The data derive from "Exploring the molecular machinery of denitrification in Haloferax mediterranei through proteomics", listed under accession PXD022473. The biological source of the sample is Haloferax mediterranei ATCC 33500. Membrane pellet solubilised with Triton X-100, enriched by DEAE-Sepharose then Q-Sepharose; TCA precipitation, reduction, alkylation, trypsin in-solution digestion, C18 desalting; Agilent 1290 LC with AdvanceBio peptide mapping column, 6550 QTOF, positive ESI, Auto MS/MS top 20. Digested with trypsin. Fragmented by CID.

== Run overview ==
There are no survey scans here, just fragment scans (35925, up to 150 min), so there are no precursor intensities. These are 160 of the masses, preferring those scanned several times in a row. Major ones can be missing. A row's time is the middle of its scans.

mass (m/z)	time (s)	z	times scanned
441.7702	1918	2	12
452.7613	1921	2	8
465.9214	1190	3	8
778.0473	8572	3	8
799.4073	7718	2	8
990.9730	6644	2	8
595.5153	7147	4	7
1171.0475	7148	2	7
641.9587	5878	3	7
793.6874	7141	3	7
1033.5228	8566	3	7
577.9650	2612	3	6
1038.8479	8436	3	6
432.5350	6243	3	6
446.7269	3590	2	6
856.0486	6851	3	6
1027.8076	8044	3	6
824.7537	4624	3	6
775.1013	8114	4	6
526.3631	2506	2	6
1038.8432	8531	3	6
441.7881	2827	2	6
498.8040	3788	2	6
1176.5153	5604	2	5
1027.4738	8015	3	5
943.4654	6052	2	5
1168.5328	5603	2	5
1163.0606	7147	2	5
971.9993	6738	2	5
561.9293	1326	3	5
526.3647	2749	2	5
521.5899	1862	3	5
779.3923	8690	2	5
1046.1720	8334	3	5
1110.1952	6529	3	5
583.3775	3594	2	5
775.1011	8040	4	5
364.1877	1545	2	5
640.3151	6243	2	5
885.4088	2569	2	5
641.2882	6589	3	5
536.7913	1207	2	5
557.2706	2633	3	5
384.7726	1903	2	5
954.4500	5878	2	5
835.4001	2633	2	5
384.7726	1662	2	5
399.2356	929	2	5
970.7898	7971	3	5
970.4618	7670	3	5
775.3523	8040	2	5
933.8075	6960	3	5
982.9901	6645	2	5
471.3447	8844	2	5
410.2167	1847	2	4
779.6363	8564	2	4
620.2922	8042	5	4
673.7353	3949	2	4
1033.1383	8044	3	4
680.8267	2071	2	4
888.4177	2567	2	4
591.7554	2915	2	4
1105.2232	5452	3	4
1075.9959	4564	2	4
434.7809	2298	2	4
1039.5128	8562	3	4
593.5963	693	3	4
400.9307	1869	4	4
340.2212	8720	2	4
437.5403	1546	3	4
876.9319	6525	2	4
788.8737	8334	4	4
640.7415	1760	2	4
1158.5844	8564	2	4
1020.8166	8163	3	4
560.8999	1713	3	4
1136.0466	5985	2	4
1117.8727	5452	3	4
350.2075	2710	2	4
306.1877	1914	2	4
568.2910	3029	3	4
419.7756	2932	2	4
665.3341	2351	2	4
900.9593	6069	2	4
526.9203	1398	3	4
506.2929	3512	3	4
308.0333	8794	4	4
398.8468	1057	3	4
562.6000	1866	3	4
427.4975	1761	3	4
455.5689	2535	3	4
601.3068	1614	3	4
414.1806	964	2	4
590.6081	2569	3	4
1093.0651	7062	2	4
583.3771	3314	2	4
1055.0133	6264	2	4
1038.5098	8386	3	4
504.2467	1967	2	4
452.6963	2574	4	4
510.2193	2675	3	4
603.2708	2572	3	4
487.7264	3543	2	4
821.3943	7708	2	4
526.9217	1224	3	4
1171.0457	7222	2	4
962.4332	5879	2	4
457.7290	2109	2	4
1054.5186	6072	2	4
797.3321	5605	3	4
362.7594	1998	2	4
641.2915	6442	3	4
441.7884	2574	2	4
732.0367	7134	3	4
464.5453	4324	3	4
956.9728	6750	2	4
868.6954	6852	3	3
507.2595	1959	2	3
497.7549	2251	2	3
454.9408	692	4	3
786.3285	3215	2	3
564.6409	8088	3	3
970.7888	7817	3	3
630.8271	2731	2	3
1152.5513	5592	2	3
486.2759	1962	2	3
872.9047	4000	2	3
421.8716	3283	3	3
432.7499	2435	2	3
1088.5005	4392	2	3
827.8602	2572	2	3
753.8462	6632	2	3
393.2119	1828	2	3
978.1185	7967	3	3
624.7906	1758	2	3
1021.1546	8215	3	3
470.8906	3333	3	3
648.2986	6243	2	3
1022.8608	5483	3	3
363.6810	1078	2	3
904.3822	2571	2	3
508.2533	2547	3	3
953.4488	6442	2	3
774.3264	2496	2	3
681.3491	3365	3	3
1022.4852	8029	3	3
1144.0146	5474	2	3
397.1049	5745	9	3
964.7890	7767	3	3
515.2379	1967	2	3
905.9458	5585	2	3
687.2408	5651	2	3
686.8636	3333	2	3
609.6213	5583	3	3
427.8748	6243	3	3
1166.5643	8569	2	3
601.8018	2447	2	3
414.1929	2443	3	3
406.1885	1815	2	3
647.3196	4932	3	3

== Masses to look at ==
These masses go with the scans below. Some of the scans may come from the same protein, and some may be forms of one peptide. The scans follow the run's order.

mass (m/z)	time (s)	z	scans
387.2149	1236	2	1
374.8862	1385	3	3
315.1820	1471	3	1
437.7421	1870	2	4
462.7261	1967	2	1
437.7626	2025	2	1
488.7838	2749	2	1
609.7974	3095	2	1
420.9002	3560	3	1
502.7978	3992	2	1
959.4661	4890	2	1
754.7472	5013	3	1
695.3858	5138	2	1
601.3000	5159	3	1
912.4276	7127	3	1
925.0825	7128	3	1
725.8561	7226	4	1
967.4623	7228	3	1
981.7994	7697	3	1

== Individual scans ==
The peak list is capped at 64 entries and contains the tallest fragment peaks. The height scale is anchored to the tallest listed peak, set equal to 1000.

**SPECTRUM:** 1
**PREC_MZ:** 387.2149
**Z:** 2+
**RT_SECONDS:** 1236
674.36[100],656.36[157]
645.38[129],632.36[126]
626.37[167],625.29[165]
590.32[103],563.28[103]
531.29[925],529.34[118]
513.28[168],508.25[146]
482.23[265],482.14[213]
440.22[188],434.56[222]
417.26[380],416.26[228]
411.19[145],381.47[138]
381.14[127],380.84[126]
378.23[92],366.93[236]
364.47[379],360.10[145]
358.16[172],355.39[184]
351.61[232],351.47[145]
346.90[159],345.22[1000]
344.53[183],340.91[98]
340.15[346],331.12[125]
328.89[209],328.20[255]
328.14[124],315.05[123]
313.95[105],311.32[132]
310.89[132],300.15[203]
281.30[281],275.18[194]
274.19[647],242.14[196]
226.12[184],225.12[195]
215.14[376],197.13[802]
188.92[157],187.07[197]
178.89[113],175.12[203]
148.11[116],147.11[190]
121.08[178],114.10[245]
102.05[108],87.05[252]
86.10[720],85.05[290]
Fragment annotation:
Imm-L/I: 86.10
y1: 175.12
a2: 215.14
b2-H2O: 225.12
y2: 274.19
y3-NH3: 328.20
b3-H2O: 340.15
y3: 345.22
b3: 358.16
b4-H2O: 411.19
y4: 416.26
b5-H2O: 482.23
y5-H2O: 513.28
y5: 531.29
y6-H2O: 626.37
Sequence: ELDAAVR [99%]

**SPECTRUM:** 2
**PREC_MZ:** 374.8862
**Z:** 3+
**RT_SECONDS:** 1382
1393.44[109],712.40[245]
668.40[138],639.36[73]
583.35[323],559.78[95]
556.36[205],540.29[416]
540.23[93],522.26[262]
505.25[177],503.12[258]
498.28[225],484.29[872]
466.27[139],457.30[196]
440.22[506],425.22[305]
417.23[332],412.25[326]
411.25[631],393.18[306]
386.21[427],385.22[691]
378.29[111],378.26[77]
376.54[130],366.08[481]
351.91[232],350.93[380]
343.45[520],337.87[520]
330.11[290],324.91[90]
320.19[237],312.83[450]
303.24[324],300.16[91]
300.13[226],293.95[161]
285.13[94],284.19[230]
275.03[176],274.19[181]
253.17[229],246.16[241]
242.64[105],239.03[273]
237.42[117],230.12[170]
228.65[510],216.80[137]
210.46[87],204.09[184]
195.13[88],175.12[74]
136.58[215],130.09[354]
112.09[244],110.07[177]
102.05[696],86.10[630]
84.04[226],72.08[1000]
Fragment annotation:
Imm-V: 72.08
Imm-L/I: 86.10
Imm-E: 102.05
Imm-H: 110.07
Imm-R-NH3: 112.09
y1: 175.12
b2-NH3: 253.17
y2: 274.19
y5(2+): 320.19
b3: 385.22
y3: 411.25
b7(2+): 425.22
b4-H2O: 466.27
b4: 484.29
y4: 540.29
b5: 583.35
y5: 639.36
b6: 712.40
Sequence: IRDVVEHVR [99%]

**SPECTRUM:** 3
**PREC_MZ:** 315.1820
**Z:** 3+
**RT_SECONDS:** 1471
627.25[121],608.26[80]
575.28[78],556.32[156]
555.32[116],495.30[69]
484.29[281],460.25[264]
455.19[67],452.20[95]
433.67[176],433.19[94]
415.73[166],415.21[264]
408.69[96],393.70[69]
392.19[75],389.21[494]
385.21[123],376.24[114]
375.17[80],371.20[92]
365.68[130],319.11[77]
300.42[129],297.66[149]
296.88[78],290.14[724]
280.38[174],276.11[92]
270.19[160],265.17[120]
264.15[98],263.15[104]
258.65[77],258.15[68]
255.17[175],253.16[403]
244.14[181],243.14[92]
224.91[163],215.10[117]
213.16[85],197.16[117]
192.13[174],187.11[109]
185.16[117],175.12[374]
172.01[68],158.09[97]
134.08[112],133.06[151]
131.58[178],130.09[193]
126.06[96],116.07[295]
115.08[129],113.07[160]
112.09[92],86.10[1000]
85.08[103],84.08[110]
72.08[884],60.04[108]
Fragment annotation:
Imm-V: 72.08
Imm-L/I: 86.10
Imm-R-NH3: 112.09
y1-NH3: 158.09
y1: 175.12
b2-NH3: 253.16
b2: 270.19
y2: 290.14
y3-H2O: 371.20
b7(2+): 385.21
y3: 389.21
y7(2+): 415.73
y4: 460.25
b4: 484.29
b5: 555.32
y5: 575.28
Sequence: LRVDAVDR [99%]

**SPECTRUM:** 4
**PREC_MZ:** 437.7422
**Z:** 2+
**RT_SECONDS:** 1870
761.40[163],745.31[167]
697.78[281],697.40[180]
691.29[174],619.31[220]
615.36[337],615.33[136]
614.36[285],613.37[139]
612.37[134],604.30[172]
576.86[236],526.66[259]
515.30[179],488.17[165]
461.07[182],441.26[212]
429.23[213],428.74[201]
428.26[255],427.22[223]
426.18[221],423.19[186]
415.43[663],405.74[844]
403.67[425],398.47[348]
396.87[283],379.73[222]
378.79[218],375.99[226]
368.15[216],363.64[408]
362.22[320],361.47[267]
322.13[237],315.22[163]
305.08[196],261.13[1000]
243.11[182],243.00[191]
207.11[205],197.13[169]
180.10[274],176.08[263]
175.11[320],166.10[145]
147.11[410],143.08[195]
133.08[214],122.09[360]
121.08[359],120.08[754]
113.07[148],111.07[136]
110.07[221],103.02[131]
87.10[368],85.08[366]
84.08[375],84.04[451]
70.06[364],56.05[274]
Fragment annotation:
Imm-P: 70.06
b2-H2O: 243.11
b2: 261.13
parent-CH4SO(2+): 405.74
y4: 428.26
parent-H2O(2+): 428.74
parent-NH3(2+): 429.23
y5: 515.30
y6: 614.36
y7-CH4SO: 697.40
y7: 761.40
Sequence: LM[Oxidation]VSPVGR [90%]

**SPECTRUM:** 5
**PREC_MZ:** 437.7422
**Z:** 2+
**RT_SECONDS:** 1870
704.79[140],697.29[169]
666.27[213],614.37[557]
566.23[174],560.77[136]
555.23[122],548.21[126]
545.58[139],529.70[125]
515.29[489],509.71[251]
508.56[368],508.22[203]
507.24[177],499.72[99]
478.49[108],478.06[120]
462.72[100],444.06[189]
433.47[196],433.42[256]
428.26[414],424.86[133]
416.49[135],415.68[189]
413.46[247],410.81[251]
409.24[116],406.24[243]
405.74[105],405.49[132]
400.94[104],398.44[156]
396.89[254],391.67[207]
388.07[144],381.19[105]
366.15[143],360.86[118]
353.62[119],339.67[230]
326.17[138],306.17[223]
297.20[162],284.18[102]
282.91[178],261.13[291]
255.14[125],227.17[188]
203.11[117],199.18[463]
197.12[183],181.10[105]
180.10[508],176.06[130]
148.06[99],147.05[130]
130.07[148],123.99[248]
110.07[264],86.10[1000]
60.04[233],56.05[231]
Same precursor as scan 4 and at about the same time. Shared peaks include scan 4's b2, y4, y5 and y6.
Fragment annotation:
Imm-S: 60.04
Imm-L/I: 86.10
b2: 261.13
parent-CH4SO(2+): 405.74
y4: 428.26
y5: 515.29
y6: 614.37
Sequence: LM[Oxidation]VSPVGR [90%]

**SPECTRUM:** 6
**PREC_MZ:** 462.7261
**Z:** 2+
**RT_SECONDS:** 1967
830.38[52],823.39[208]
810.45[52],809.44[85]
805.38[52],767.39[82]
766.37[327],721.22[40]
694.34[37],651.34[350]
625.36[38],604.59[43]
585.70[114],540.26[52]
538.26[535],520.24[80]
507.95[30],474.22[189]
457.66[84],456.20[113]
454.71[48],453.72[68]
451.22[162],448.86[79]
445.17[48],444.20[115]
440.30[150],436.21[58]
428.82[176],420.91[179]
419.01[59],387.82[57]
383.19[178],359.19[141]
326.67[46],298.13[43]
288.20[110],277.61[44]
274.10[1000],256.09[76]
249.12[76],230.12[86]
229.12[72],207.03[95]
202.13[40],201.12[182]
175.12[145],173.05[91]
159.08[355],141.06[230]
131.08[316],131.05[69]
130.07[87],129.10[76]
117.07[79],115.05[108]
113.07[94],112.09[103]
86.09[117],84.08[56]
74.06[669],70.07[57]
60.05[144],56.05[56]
Fragment annotation:
a1: 74.06
Imm-L/I: 86.09
Imm-R-NH3: 112.09
a2: 131.08
b2-H2O: 141.06
b2: 159.08
y1: 175.12
int(IS): 201.12
int(DI): 229.12
b3-H2O: 256.09
b3: 274.10
y3: 451.22
parent-H2O(2+): 453.72
b5: 474.22
y4-H2O: 520.24
y4: 538.26
y5: 651.34
y6: 766.37
y7-H2O: 805.38
y7: 823.39
Sequence: TGDISFER [99%]

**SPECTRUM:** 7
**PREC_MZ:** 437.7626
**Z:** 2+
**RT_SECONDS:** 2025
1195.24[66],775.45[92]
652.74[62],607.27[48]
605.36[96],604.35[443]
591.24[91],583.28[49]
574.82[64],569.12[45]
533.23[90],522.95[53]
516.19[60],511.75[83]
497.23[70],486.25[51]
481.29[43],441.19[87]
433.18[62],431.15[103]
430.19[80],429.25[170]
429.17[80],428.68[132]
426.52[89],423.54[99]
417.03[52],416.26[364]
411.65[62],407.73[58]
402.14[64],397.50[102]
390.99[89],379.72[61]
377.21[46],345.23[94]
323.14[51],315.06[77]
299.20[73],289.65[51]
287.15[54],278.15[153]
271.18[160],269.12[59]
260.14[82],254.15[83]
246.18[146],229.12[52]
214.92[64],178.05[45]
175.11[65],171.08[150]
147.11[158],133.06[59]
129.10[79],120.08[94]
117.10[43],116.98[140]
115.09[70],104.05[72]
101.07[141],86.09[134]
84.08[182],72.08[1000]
Fragment annotation:
Imm-V: 72.08
Imm-K-NH3: 84.08
Imm-L/I: 86.09
y1-H2O: 129.10
b2-NH3: 254.15
y2-H2O: 260.14
b2: 271.18
y2: 278.15
y6-NH3(2+): 379.72
parent-NH3(2+): 429.25
y5: 604.35
y6: 775.45
Sequence: VK[Carbamyl]NLVMK [90%]

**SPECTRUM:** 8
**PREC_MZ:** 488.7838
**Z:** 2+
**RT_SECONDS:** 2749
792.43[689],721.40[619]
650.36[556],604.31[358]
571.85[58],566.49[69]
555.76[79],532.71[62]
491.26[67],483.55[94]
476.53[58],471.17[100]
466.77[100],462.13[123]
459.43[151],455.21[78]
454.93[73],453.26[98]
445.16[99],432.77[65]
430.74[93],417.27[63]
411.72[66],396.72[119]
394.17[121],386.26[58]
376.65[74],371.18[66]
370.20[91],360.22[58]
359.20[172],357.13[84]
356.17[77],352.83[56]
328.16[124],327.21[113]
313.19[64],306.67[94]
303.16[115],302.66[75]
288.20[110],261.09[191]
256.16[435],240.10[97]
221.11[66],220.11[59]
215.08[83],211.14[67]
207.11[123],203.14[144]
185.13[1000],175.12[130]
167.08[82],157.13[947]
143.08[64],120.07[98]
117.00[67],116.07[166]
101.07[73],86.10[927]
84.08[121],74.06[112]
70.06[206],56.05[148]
Fragment annotation:
Imm-L/I: 86.10
Imm-Q: 101.07
int(AA): 143.08
a2: 157.13
y1: 175.12
b2: 185.13
b3: 256.16
y2: 288.20
b4: 327.21
y7(2+): 396.72
y8(2+): 453.26
y5: 650.36
y6: 721.40
y7: 792.43
Sequence: ALAAYAQLR [99%]

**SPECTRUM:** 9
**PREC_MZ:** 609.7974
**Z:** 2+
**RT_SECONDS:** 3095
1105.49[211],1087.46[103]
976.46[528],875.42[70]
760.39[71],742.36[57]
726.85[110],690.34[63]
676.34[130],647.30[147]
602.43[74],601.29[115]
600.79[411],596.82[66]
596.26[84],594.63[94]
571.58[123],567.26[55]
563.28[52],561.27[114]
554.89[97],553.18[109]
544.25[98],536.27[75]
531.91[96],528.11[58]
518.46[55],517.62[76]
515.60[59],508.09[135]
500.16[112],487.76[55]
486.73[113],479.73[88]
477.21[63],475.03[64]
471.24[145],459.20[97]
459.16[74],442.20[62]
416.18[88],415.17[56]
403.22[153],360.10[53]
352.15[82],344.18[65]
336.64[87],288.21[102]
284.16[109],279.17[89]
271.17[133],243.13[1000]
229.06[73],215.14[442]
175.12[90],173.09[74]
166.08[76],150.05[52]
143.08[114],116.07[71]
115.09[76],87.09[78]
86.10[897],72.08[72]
Fragment annotation:
Imm-L/I: 86.10
y1: 175.12
a2: 215.14
b2: 243.13
y2: 288.21
b3: 344.18
int(EDD): 360.10
y3: 403.22
b4: 459.20
y8-H2O(2+): 479.73
y9-H2O(2+): 544.25
parent-H2O(2+): 600.79
parent-NH3(2+): 601.29
y5: 647.30
y6: 760.39
y7: 875.42
y8: 976.46
y9: 1105.49
Sequence: IETDLEDDLR [99%]

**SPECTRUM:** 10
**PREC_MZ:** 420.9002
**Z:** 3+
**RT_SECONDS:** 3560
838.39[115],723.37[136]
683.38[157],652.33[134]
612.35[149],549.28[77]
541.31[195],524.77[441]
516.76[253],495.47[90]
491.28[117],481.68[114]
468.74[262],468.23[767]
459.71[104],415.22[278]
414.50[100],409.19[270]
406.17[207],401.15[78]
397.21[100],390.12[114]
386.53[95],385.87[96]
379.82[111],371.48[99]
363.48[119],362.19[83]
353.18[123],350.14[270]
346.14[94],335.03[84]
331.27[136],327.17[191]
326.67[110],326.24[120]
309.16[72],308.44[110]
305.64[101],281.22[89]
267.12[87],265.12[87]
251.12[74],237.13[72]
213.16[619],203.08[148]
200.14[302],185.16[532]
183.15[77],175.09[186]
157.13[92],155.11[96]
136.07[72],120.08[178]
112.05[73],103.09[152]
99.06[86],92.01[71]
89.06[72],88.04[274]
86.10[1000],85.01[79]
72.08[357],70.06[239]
Fragment annotation:
Imm-P: 70.06
Imm-V: 72.08
Imm-L/I: 86.10
Imm-D: 88.04
a2: 185.16
b2: 213.16
b3: 326.24
y5(2+): 326.67
y6(2+): 362.19
int(LPDA): 397.21
parent-NH3(3+): 415.22
y8-NH3(2+): 459.71
y8(2+): 468.23
y9(2+): 524.77
y5: 652.33
y6: 723.37
y7: 838.39
Sequence: VILPDAPWHGR [99%]

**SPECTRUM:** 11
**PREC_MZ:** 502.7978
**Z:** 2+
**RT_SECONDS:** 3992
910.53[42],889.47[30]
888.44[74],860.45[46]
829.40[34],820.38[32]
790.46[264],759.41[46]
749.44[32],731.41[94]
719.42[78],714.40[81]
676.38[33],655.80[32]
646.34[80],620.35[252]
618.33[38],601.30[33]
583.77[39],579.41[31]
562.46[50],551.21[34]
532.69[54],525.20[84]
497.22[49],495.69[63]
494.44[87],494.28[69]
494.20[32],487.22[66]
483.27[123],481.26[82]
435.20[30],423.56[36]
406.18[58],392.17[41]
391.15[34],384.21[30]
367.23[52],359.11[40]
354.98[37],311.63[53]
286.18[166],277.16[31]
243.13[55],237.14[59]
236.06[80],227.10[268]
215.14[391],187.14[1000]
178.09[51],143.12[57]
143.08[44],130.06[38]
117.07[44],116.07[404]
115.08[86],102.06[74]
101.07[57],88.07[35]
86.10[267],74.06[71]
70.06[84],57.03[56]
Fragment annotation:
a1: 74.06
Imm-L/I: 86.10
a2: 187.14
b2: 215.14
b3: 286.18
parent-NH3(2+): 494.28
y5: 620.35
y6: 719.42
y7: 790.46
Sequence: TIAVFNAIR [90%]

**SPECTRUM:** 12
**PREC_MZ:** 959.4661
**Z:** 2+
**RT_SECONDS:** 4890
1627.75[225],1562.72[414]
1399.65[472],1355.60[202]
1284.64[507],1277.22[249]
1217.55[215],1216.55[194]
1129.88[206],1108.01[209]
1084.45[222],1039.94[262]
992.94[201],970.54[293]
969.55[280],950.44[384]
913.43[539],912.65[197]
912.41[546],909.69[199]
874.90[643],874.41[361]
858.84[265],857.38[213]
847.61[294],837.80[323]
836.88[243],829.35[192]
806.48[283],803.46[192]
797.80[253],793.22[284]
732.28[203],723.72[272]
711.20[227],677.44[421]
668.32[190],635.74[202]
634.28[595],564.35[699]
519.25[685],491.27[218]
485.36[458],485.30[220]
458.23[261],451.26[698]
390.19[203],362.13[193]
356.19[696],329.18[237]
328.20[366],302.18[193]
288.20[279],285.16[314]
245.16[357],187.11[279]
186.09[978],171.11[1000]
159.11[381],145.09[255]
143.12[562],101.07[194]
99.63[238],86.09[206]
Fragment annotation:
Imm-L/I: 86.09
Imm-Q: 101.07
a2: 143.12
b2: 171.11
int(GQ): 186.09
y2: 288.20
b4: 356.19
y3: 451.26
b5: 519.25
y4: 564.35
b6: 634.28
y5: 677.44
y6: 806.48
y13-H2O(2+): 836.88
y14(2+): 874.41
parent-H2O(2+): 950.44
y7: 969.55
y7 M+1: 970.54
y10: 1284.64
y11: 1399.65
y12: 1562.72
Sequence: AVGQYDGEEYELLYLR [99%]

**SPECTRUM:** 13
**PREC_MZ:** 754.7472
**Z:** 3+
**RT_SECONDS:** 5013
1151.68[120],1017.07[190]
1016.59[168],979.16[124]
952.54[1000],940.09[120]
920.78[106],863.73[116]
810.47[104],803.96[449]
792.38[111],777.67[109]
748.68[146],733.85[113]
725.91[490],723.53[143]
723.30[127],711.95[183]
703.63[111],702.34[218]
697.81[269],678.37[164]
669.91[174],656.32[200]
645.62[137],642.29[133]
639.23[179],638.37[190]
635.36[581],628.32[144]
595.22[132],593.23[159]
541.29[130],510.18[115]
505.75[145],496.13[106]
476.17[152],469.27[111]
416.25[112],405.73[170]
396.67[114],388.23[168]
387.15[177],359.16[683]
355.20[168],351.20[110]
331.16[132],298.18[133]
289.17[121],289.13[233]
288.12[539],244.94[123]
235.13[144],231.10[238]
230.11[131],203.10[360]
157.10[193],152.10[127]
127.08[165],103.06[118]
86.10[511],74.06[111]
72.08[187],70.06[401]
Fragment annotation:
Imm-P: 70.06
Imm-V: 72.08
a1: 74.06
Imm-L/I: 86.10
a2: 203.10
b2: 231.10
b3: 288.12
int(PTV): 298.18
a4: 331.16
int(PTVG): 355.20
b4: 359.16
y4: 388.23
y8(2+): 405.73
y6: 638.37
b7: 656.32
y16(2+): 725.91
y18(2+): 803.96
y8: 810.47
y21(2+): 952.54
Sequence: TEGAPTVGVGGVSLGGITALHVGGR [90%]

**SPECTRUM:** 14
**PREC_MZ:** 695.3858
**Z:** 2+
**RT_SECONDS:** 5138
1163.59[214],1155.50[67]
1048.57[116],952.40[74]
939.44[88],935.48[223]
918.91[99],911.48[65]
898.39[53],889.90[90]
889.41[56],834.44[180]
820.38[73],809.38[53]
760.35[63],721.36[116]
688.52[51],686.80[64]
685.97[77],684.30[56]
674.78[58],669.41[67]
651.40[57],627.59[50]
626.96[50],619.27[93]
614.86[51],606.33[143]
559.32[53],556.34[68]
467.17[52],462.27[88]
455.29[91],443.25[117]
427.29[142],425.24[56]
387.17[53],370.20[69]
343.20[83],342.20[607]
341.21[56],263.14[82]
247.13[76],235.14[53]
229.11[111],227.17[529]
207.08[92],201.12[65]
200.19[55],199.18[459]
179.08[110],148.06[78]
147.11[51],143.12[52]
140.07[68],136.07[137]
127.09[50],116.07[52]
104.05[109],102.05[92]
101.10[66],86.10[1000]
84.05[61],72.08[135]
Fragment annotation:
Imm-L/I: 86.10
Imm-M: 104.05
y1: 147.11
a2: 199.18
a2 M+1: 200.19
y2-NH3: 201.12
b2: 227.17
b3: 342.20
a4: 427.29
int(LDIT): 443.25
b4: 455.29
y4: 462.27
b5: 556.34
y6: 606.33
b6-H2O: 651.40
b6: 669.41
y7: 721.36
y8: 834.44
y9: 935.48
y10: 1048.57
y11: 1163.59
Sequence: LLDITLDGSIMAK [99%]

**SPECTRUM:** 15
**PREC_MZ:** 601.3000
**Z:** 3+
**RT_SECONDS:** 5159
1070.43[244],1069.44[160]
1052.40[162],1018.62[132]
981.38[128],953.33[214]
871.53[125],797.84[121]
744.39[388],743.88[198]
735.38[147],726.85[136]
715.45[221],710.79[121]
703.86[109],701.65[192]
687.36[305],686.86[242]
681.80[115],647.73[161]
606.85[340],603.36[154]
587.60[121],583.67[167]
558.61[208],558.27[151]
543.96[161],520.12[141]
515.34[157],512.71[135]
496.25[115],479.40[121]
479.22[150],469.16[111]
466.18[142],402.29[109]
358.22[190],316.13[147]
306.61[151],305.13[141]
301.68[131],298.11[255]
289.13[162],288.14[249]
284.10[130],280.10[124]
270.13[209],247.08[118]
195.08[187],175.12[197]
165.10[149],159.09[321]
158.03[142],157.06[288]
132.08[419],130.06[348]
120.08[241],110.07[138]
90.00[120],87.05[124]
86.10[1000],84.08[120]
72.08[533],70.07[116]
Fragment annotation:
Imm-V: 72.08
Imm-L/I: 86.10
Imm-H: 110.07
Imm-F: 120.08
Imm-W: 159.09
y1: 175.12
int(GH): 195.08
a2: 288.14
b2-H2O: 298.11
y5(2+): 301.68
b2: 316.13
y6(2+): 358.22
b7(2+): 466.18
int(NC[Carbamidomethyl]GH): 469.16
y13(3+): 496.25
y11(2+): 606.85
y12(2+): 686.86
y12(2+) M+1: 687.36
y6: 715.45
y13-NH3(2+): 735.38
y13(2+): 743.88
y8: 871.53
y9: 1018.62
b9-H2O: 1069.44
b9-NH3: 1070.43
Sequence: EWNC[Carbamidomethyl]GHFGVLSNLIR [99%]

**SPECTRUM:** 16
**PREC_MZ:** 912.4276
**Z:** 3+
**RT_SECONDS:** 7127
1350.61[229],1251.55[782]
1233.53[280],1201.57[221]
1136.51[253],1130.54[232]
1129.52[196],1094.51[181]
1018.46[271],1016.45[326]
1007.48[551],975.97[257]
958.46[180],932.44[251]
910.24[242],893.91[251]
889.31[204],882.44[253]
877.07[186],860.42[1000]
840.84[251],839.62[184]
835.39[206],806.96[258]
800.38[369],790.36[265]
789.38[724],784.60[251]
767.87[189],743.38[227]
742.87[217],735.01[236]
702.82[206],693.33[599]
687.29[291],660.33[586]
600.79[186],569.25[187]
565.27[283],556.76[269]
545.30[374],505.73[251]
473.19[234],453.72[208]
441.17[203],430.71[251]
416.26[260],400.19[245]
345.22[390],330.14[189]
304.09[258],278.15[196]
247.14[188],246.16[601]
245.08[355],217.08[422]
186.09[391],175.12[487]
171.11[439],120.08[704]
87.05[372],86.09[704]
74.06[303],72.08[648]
Fragment annotation:
Imm-V: 72.08
a1: 74.06
Imm-L/I: 86.09
Imm-N: 87.05
Imm-F: 120.08
y1: 175.12
int(AN): 186.09
b2: 217.08
y2: 246.16
y3: 345.22
y4: 416.26
y8(2+): 430.71
y5: 545.30
y6: 660.33
b6: 687.29
y13-NH3(2+): 702.82
y7: 789.38
b7: 800.38
y8: 860.42
y9: 1007.48
b9: 1016.45
b10: 1129.52
y10: 1136.51
y11-H2O: 1233.53
y11: 1251.55
y12: 1350.61
Sequence: TDLNDQLDTLANAVDEFAEDEAVAR [99%]

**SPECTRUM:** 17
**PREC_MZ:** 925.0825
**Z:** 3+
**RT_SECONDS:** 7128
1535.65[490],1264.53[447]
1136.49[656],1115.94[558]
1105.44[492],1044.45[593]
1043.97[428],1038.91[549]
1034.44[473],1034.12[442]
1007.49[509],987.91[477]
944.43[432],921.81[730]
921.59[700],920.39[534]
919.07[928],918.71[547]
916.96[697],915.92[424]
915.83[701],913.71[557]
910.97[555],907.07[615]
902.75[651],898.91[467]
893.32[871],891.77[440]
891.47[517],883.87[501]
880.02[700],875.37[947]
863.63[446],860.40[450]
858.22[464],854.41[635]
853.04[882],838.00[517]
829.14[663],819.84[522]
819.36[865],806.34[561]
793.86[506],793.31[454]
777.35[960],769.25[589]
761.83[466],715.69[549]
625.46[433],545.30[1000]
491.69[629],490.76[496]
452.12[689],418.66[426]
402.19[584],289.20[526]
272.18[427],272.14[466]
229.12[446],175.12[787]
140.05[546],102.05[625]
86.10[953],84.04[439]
Fragment annotation:
Imm-L/I: 86.10
Imm-E: 102.05
y1: 175.12
y5: 545.30
y8: 860.40
parent-H2O(3+): 919.07
y9: 1007.49
y19(2+): 1043.97
Sequence: TDLNDQLDTLANAVDEFAEDEAVAR, carrying a calcium ion in place of two protons (+37.947 Da) at an undetermined site [40%] or something unlisted [60%]

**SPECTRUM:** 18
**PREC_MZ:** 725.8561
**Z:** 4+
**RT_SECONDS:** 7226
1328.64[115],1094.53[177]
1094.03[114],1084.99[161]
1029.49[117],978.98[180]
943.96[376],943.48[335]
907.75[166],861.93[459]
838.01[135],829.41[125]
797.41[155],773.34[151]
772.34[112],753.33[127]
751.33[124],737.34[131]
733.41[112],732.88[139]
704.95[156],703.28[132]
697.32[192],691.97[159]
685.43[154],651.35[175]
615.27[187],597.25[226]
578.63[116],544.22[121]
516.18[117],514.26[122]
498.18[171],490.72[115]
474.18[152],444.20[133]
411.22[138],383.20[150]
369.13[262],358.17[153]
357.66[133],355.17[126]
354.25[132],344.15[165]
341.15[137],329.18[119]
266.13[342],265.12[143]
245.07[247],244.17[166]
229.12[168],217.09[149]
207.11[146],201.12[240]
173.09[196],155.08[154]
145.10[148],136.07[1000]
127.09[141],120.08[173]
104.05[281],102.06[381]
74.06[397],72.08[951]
Fragment annotation:
Imm-V: 72.08
y1(2+): 74.06
a1: 102.06
Imm-M: 104.05
Imm-Y: 136.07
a2: 173.09
int(EV-CO): 201.12
int(EV): 229.12
y2: 244.17
int(DEV): 344.15
y3-H2O: 354.25
b4-H2O: 369.13
b5-H2O: 498.18
b6-H2O: 597.25
b6: 615.27
y12(2+): 651.35
y13(2+): 732.88
y14(2+): 797.41
y15(2+): 861.93
y16(2+): 943.48
y17(2+): 978.98
y18(2+): 1029.49
y19(2+): 1094.03
y19(2+) M+1: 1094.53
Sequence: EAADEVVETAYEEYVETLEGMGIKPK [90%]

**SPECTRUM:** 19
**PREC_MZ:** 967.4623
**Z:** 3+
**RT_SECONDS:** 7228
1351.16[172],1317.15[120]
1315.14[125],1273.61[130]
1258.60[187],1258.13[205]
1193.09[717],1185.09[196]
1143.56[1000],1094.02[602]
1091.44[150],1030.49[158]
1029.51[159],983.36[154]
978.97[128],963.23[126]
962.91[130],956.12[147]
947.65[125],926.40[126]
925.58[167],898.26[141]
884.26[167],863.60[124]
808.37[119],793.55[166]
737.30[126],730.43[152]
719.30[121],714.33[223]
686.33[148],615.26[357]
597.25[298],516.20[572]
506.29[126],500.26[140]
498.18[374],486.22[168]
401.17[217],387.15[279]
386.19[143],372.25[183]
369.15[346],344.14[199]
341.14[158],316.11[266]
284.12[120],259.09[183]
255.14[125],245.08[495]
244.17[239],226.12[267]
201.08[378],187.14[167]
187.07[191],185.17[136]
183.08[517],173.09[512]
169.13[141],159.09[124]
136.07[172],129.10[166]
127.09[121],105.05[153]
Same neutral mass as scan 18, at another charge and at about the same time. Shared peaks include that scan's b6, y2, y17(2+), y18(2+) and y19(2+).
Fragment annotation:
y1-H2O: 129.10
Imm-Y: 136.07
a2: 173.09
b2-H2O: 183.08
int(AD): 187.07
b2: 201.08
y2: 244.17
int(EE): 259.09
int(ADE): 316.11
int(DEV): 344.14
y3: 372.25
b4: 387.15
b5-H2O: 498.18
b5: 516.20
b6-H2O: 597.25
b6: 615.26
b7: 714.33
y7: 730.43
b9-H2O: 926.40
y17(2+): 978.97
y18(2+): 1029.51
y19(2+): 1094.02
y20(2+): 1143.56
y21(2+): 1193.09
y23(2+): 1315.14
Sequence: EAADEVVETAYEEYVETLEGMGIKPK [90%]

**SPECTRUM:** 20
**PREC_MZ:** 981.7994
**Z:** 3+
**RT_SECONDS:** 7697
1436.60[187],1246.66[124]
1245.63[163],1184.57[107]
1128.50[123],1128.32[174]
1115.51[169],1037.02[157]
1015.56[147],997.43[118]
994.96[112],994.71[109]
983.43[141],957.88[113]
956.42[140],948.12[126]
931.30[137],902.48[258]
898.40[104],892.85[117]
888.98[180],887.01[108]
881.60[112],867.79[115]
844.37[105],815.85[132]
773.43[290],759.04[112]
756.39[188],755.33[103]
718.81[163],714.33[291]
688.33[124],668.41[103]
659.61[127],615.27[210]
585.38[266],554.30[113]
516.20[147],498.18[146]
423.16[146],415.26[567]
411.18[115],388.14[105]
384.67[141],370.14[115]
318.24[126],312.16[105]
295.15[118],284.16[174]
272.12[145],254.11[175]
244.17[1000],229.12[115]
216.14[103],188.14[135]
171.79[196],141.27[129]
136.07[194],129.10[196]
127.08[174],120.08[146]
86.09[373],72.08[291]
Fragment annotation:
Imm-V: 72.08
Imm-L/I: 86.09
y1-H2O: 129.10
Imm-Y: 136.07
y2: 244.17
b3: 272.12
y3: 415.26
b5-H2O: 498.18
b5: 516.20
y5: 585.38
b6: 615.27
b7: 714.33
y7-NH3: 756.39
y7: 773.43
y8: 902.48
b10-H2O: 997.43
y9: 1015.56
y11: 1245.63
b13: 1436.60
Sequence: EAADEVVETAYEEYVETLEGMGIK[Carbamyl]PK [40%] or something unlisted [60%]

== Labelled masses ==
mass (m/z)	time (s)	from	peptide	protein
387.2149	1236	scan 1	ELDAAVR	Abhydrolase domain-containing 18 (I3R5H1)
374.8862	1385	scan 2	IRDVVEHVR	dmd
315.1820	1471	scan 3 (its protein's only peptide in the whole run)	LRVDAVDR	DUF373 family protein (I3R2W7) (rests on one peptide)
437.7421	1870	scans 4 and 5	LM[Oxidation]VSPVGR	Abhydrolase domain-containing 18 (I3R5H1)
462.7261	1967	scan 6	TGDISFER	AIM24 family protein (I3R4J6)
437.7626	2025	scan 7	VK[Carbamyl]NLVMK	Uncharacterized protein (I3R8R2)
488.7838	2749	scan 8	ALAAYAQLR	Abhydrolase domain-containing 18 (I3R5H1)
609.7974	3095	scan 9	IETDLEDDLR	dmd
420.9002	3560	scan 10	VILPDAPWHGR	Abhydrolase domain-containing 18 (I3R5H1)
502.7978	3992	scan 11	TIAVFNAIR	dmd
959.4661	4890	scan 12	AVGQYDGEEYELLYLR	Uncharacterized protein (I3R8R2)
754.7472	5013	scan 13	TEGAPTVGVGGVSLGGITALHVGGR	Abhydrolase domain-containing 18 (I3R5H1)
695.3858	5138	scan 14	LLDITLDGSIMAK	AIM24 family protein (I3R4J6)
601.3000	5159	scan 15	EWNC[Carbamidomethyl]GHFGVLSNLIR	Abhydrolase domain-containing 18 (I3R5H1)
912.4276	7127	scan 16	TDLNDQLDTLANAVDEFAEDEAVAR	Transcription antitermination protein (I3R0K9)
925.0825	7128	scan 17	TDLNDQLDTLANAVDEFAEDEAVAR and a calcium ion in place of two protons (+37.947 Da), position not fixed by the fragments (only a guess)	Transcription antitermination protein (I3R0K9), if the peptide is right
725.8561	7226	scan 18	EAADEVVETAYEEYVETLEGMGIKPK	Transcription antitermination protein (I3R0K9)
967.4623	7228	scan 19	EAADEVVETAYEEYVETLEGMGIKPK	Transcription antitermination protein (I3R0K9)
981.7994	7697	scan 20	EAADEVVETAYEEYVETLEGMGIK[Carbamyl]PK (only a guess)	Transcription antitermination protein (I3R0K9), if the peptide is right

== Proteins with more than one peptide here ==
- Scans 1, 4, 5, 8, 10, 13 and 15: 6 peptides of Abhydrolase domain-containing 18 (HFX_1776, I3R5H1). These scans cover residues 19-26, 84-92, 268-278, 318-342, 445-459 and 470-476 of its 484 residues.
- Scans 2, 9 and 11: 3 peptides of Diphosphomevalonate decarboxylase (dmd, I3R4N4). These scans cover residues 71-79, 165-174 and 254-262 of its 324 residues.
- Scans 6 and 14: 2 peptides of AIM24 family protein (HFX_1448, I3R4J6). These scans cover residues 26-38 and 46-53 of its 220 residues.
- Scans 7 and 12: 2 peptides of Uncharacterized protein (HFX_2958, I3R8R2). These scans cover residues 48-63 and 79-85 of its 145 residues.
- Scans 16, 18 and 19: 2 peptides of Transcription antitermination protein (HFX_0025, I3R0K9). These scans cover residues 146-196 of its 199 residues. Scans 17 and 20 may belong here too.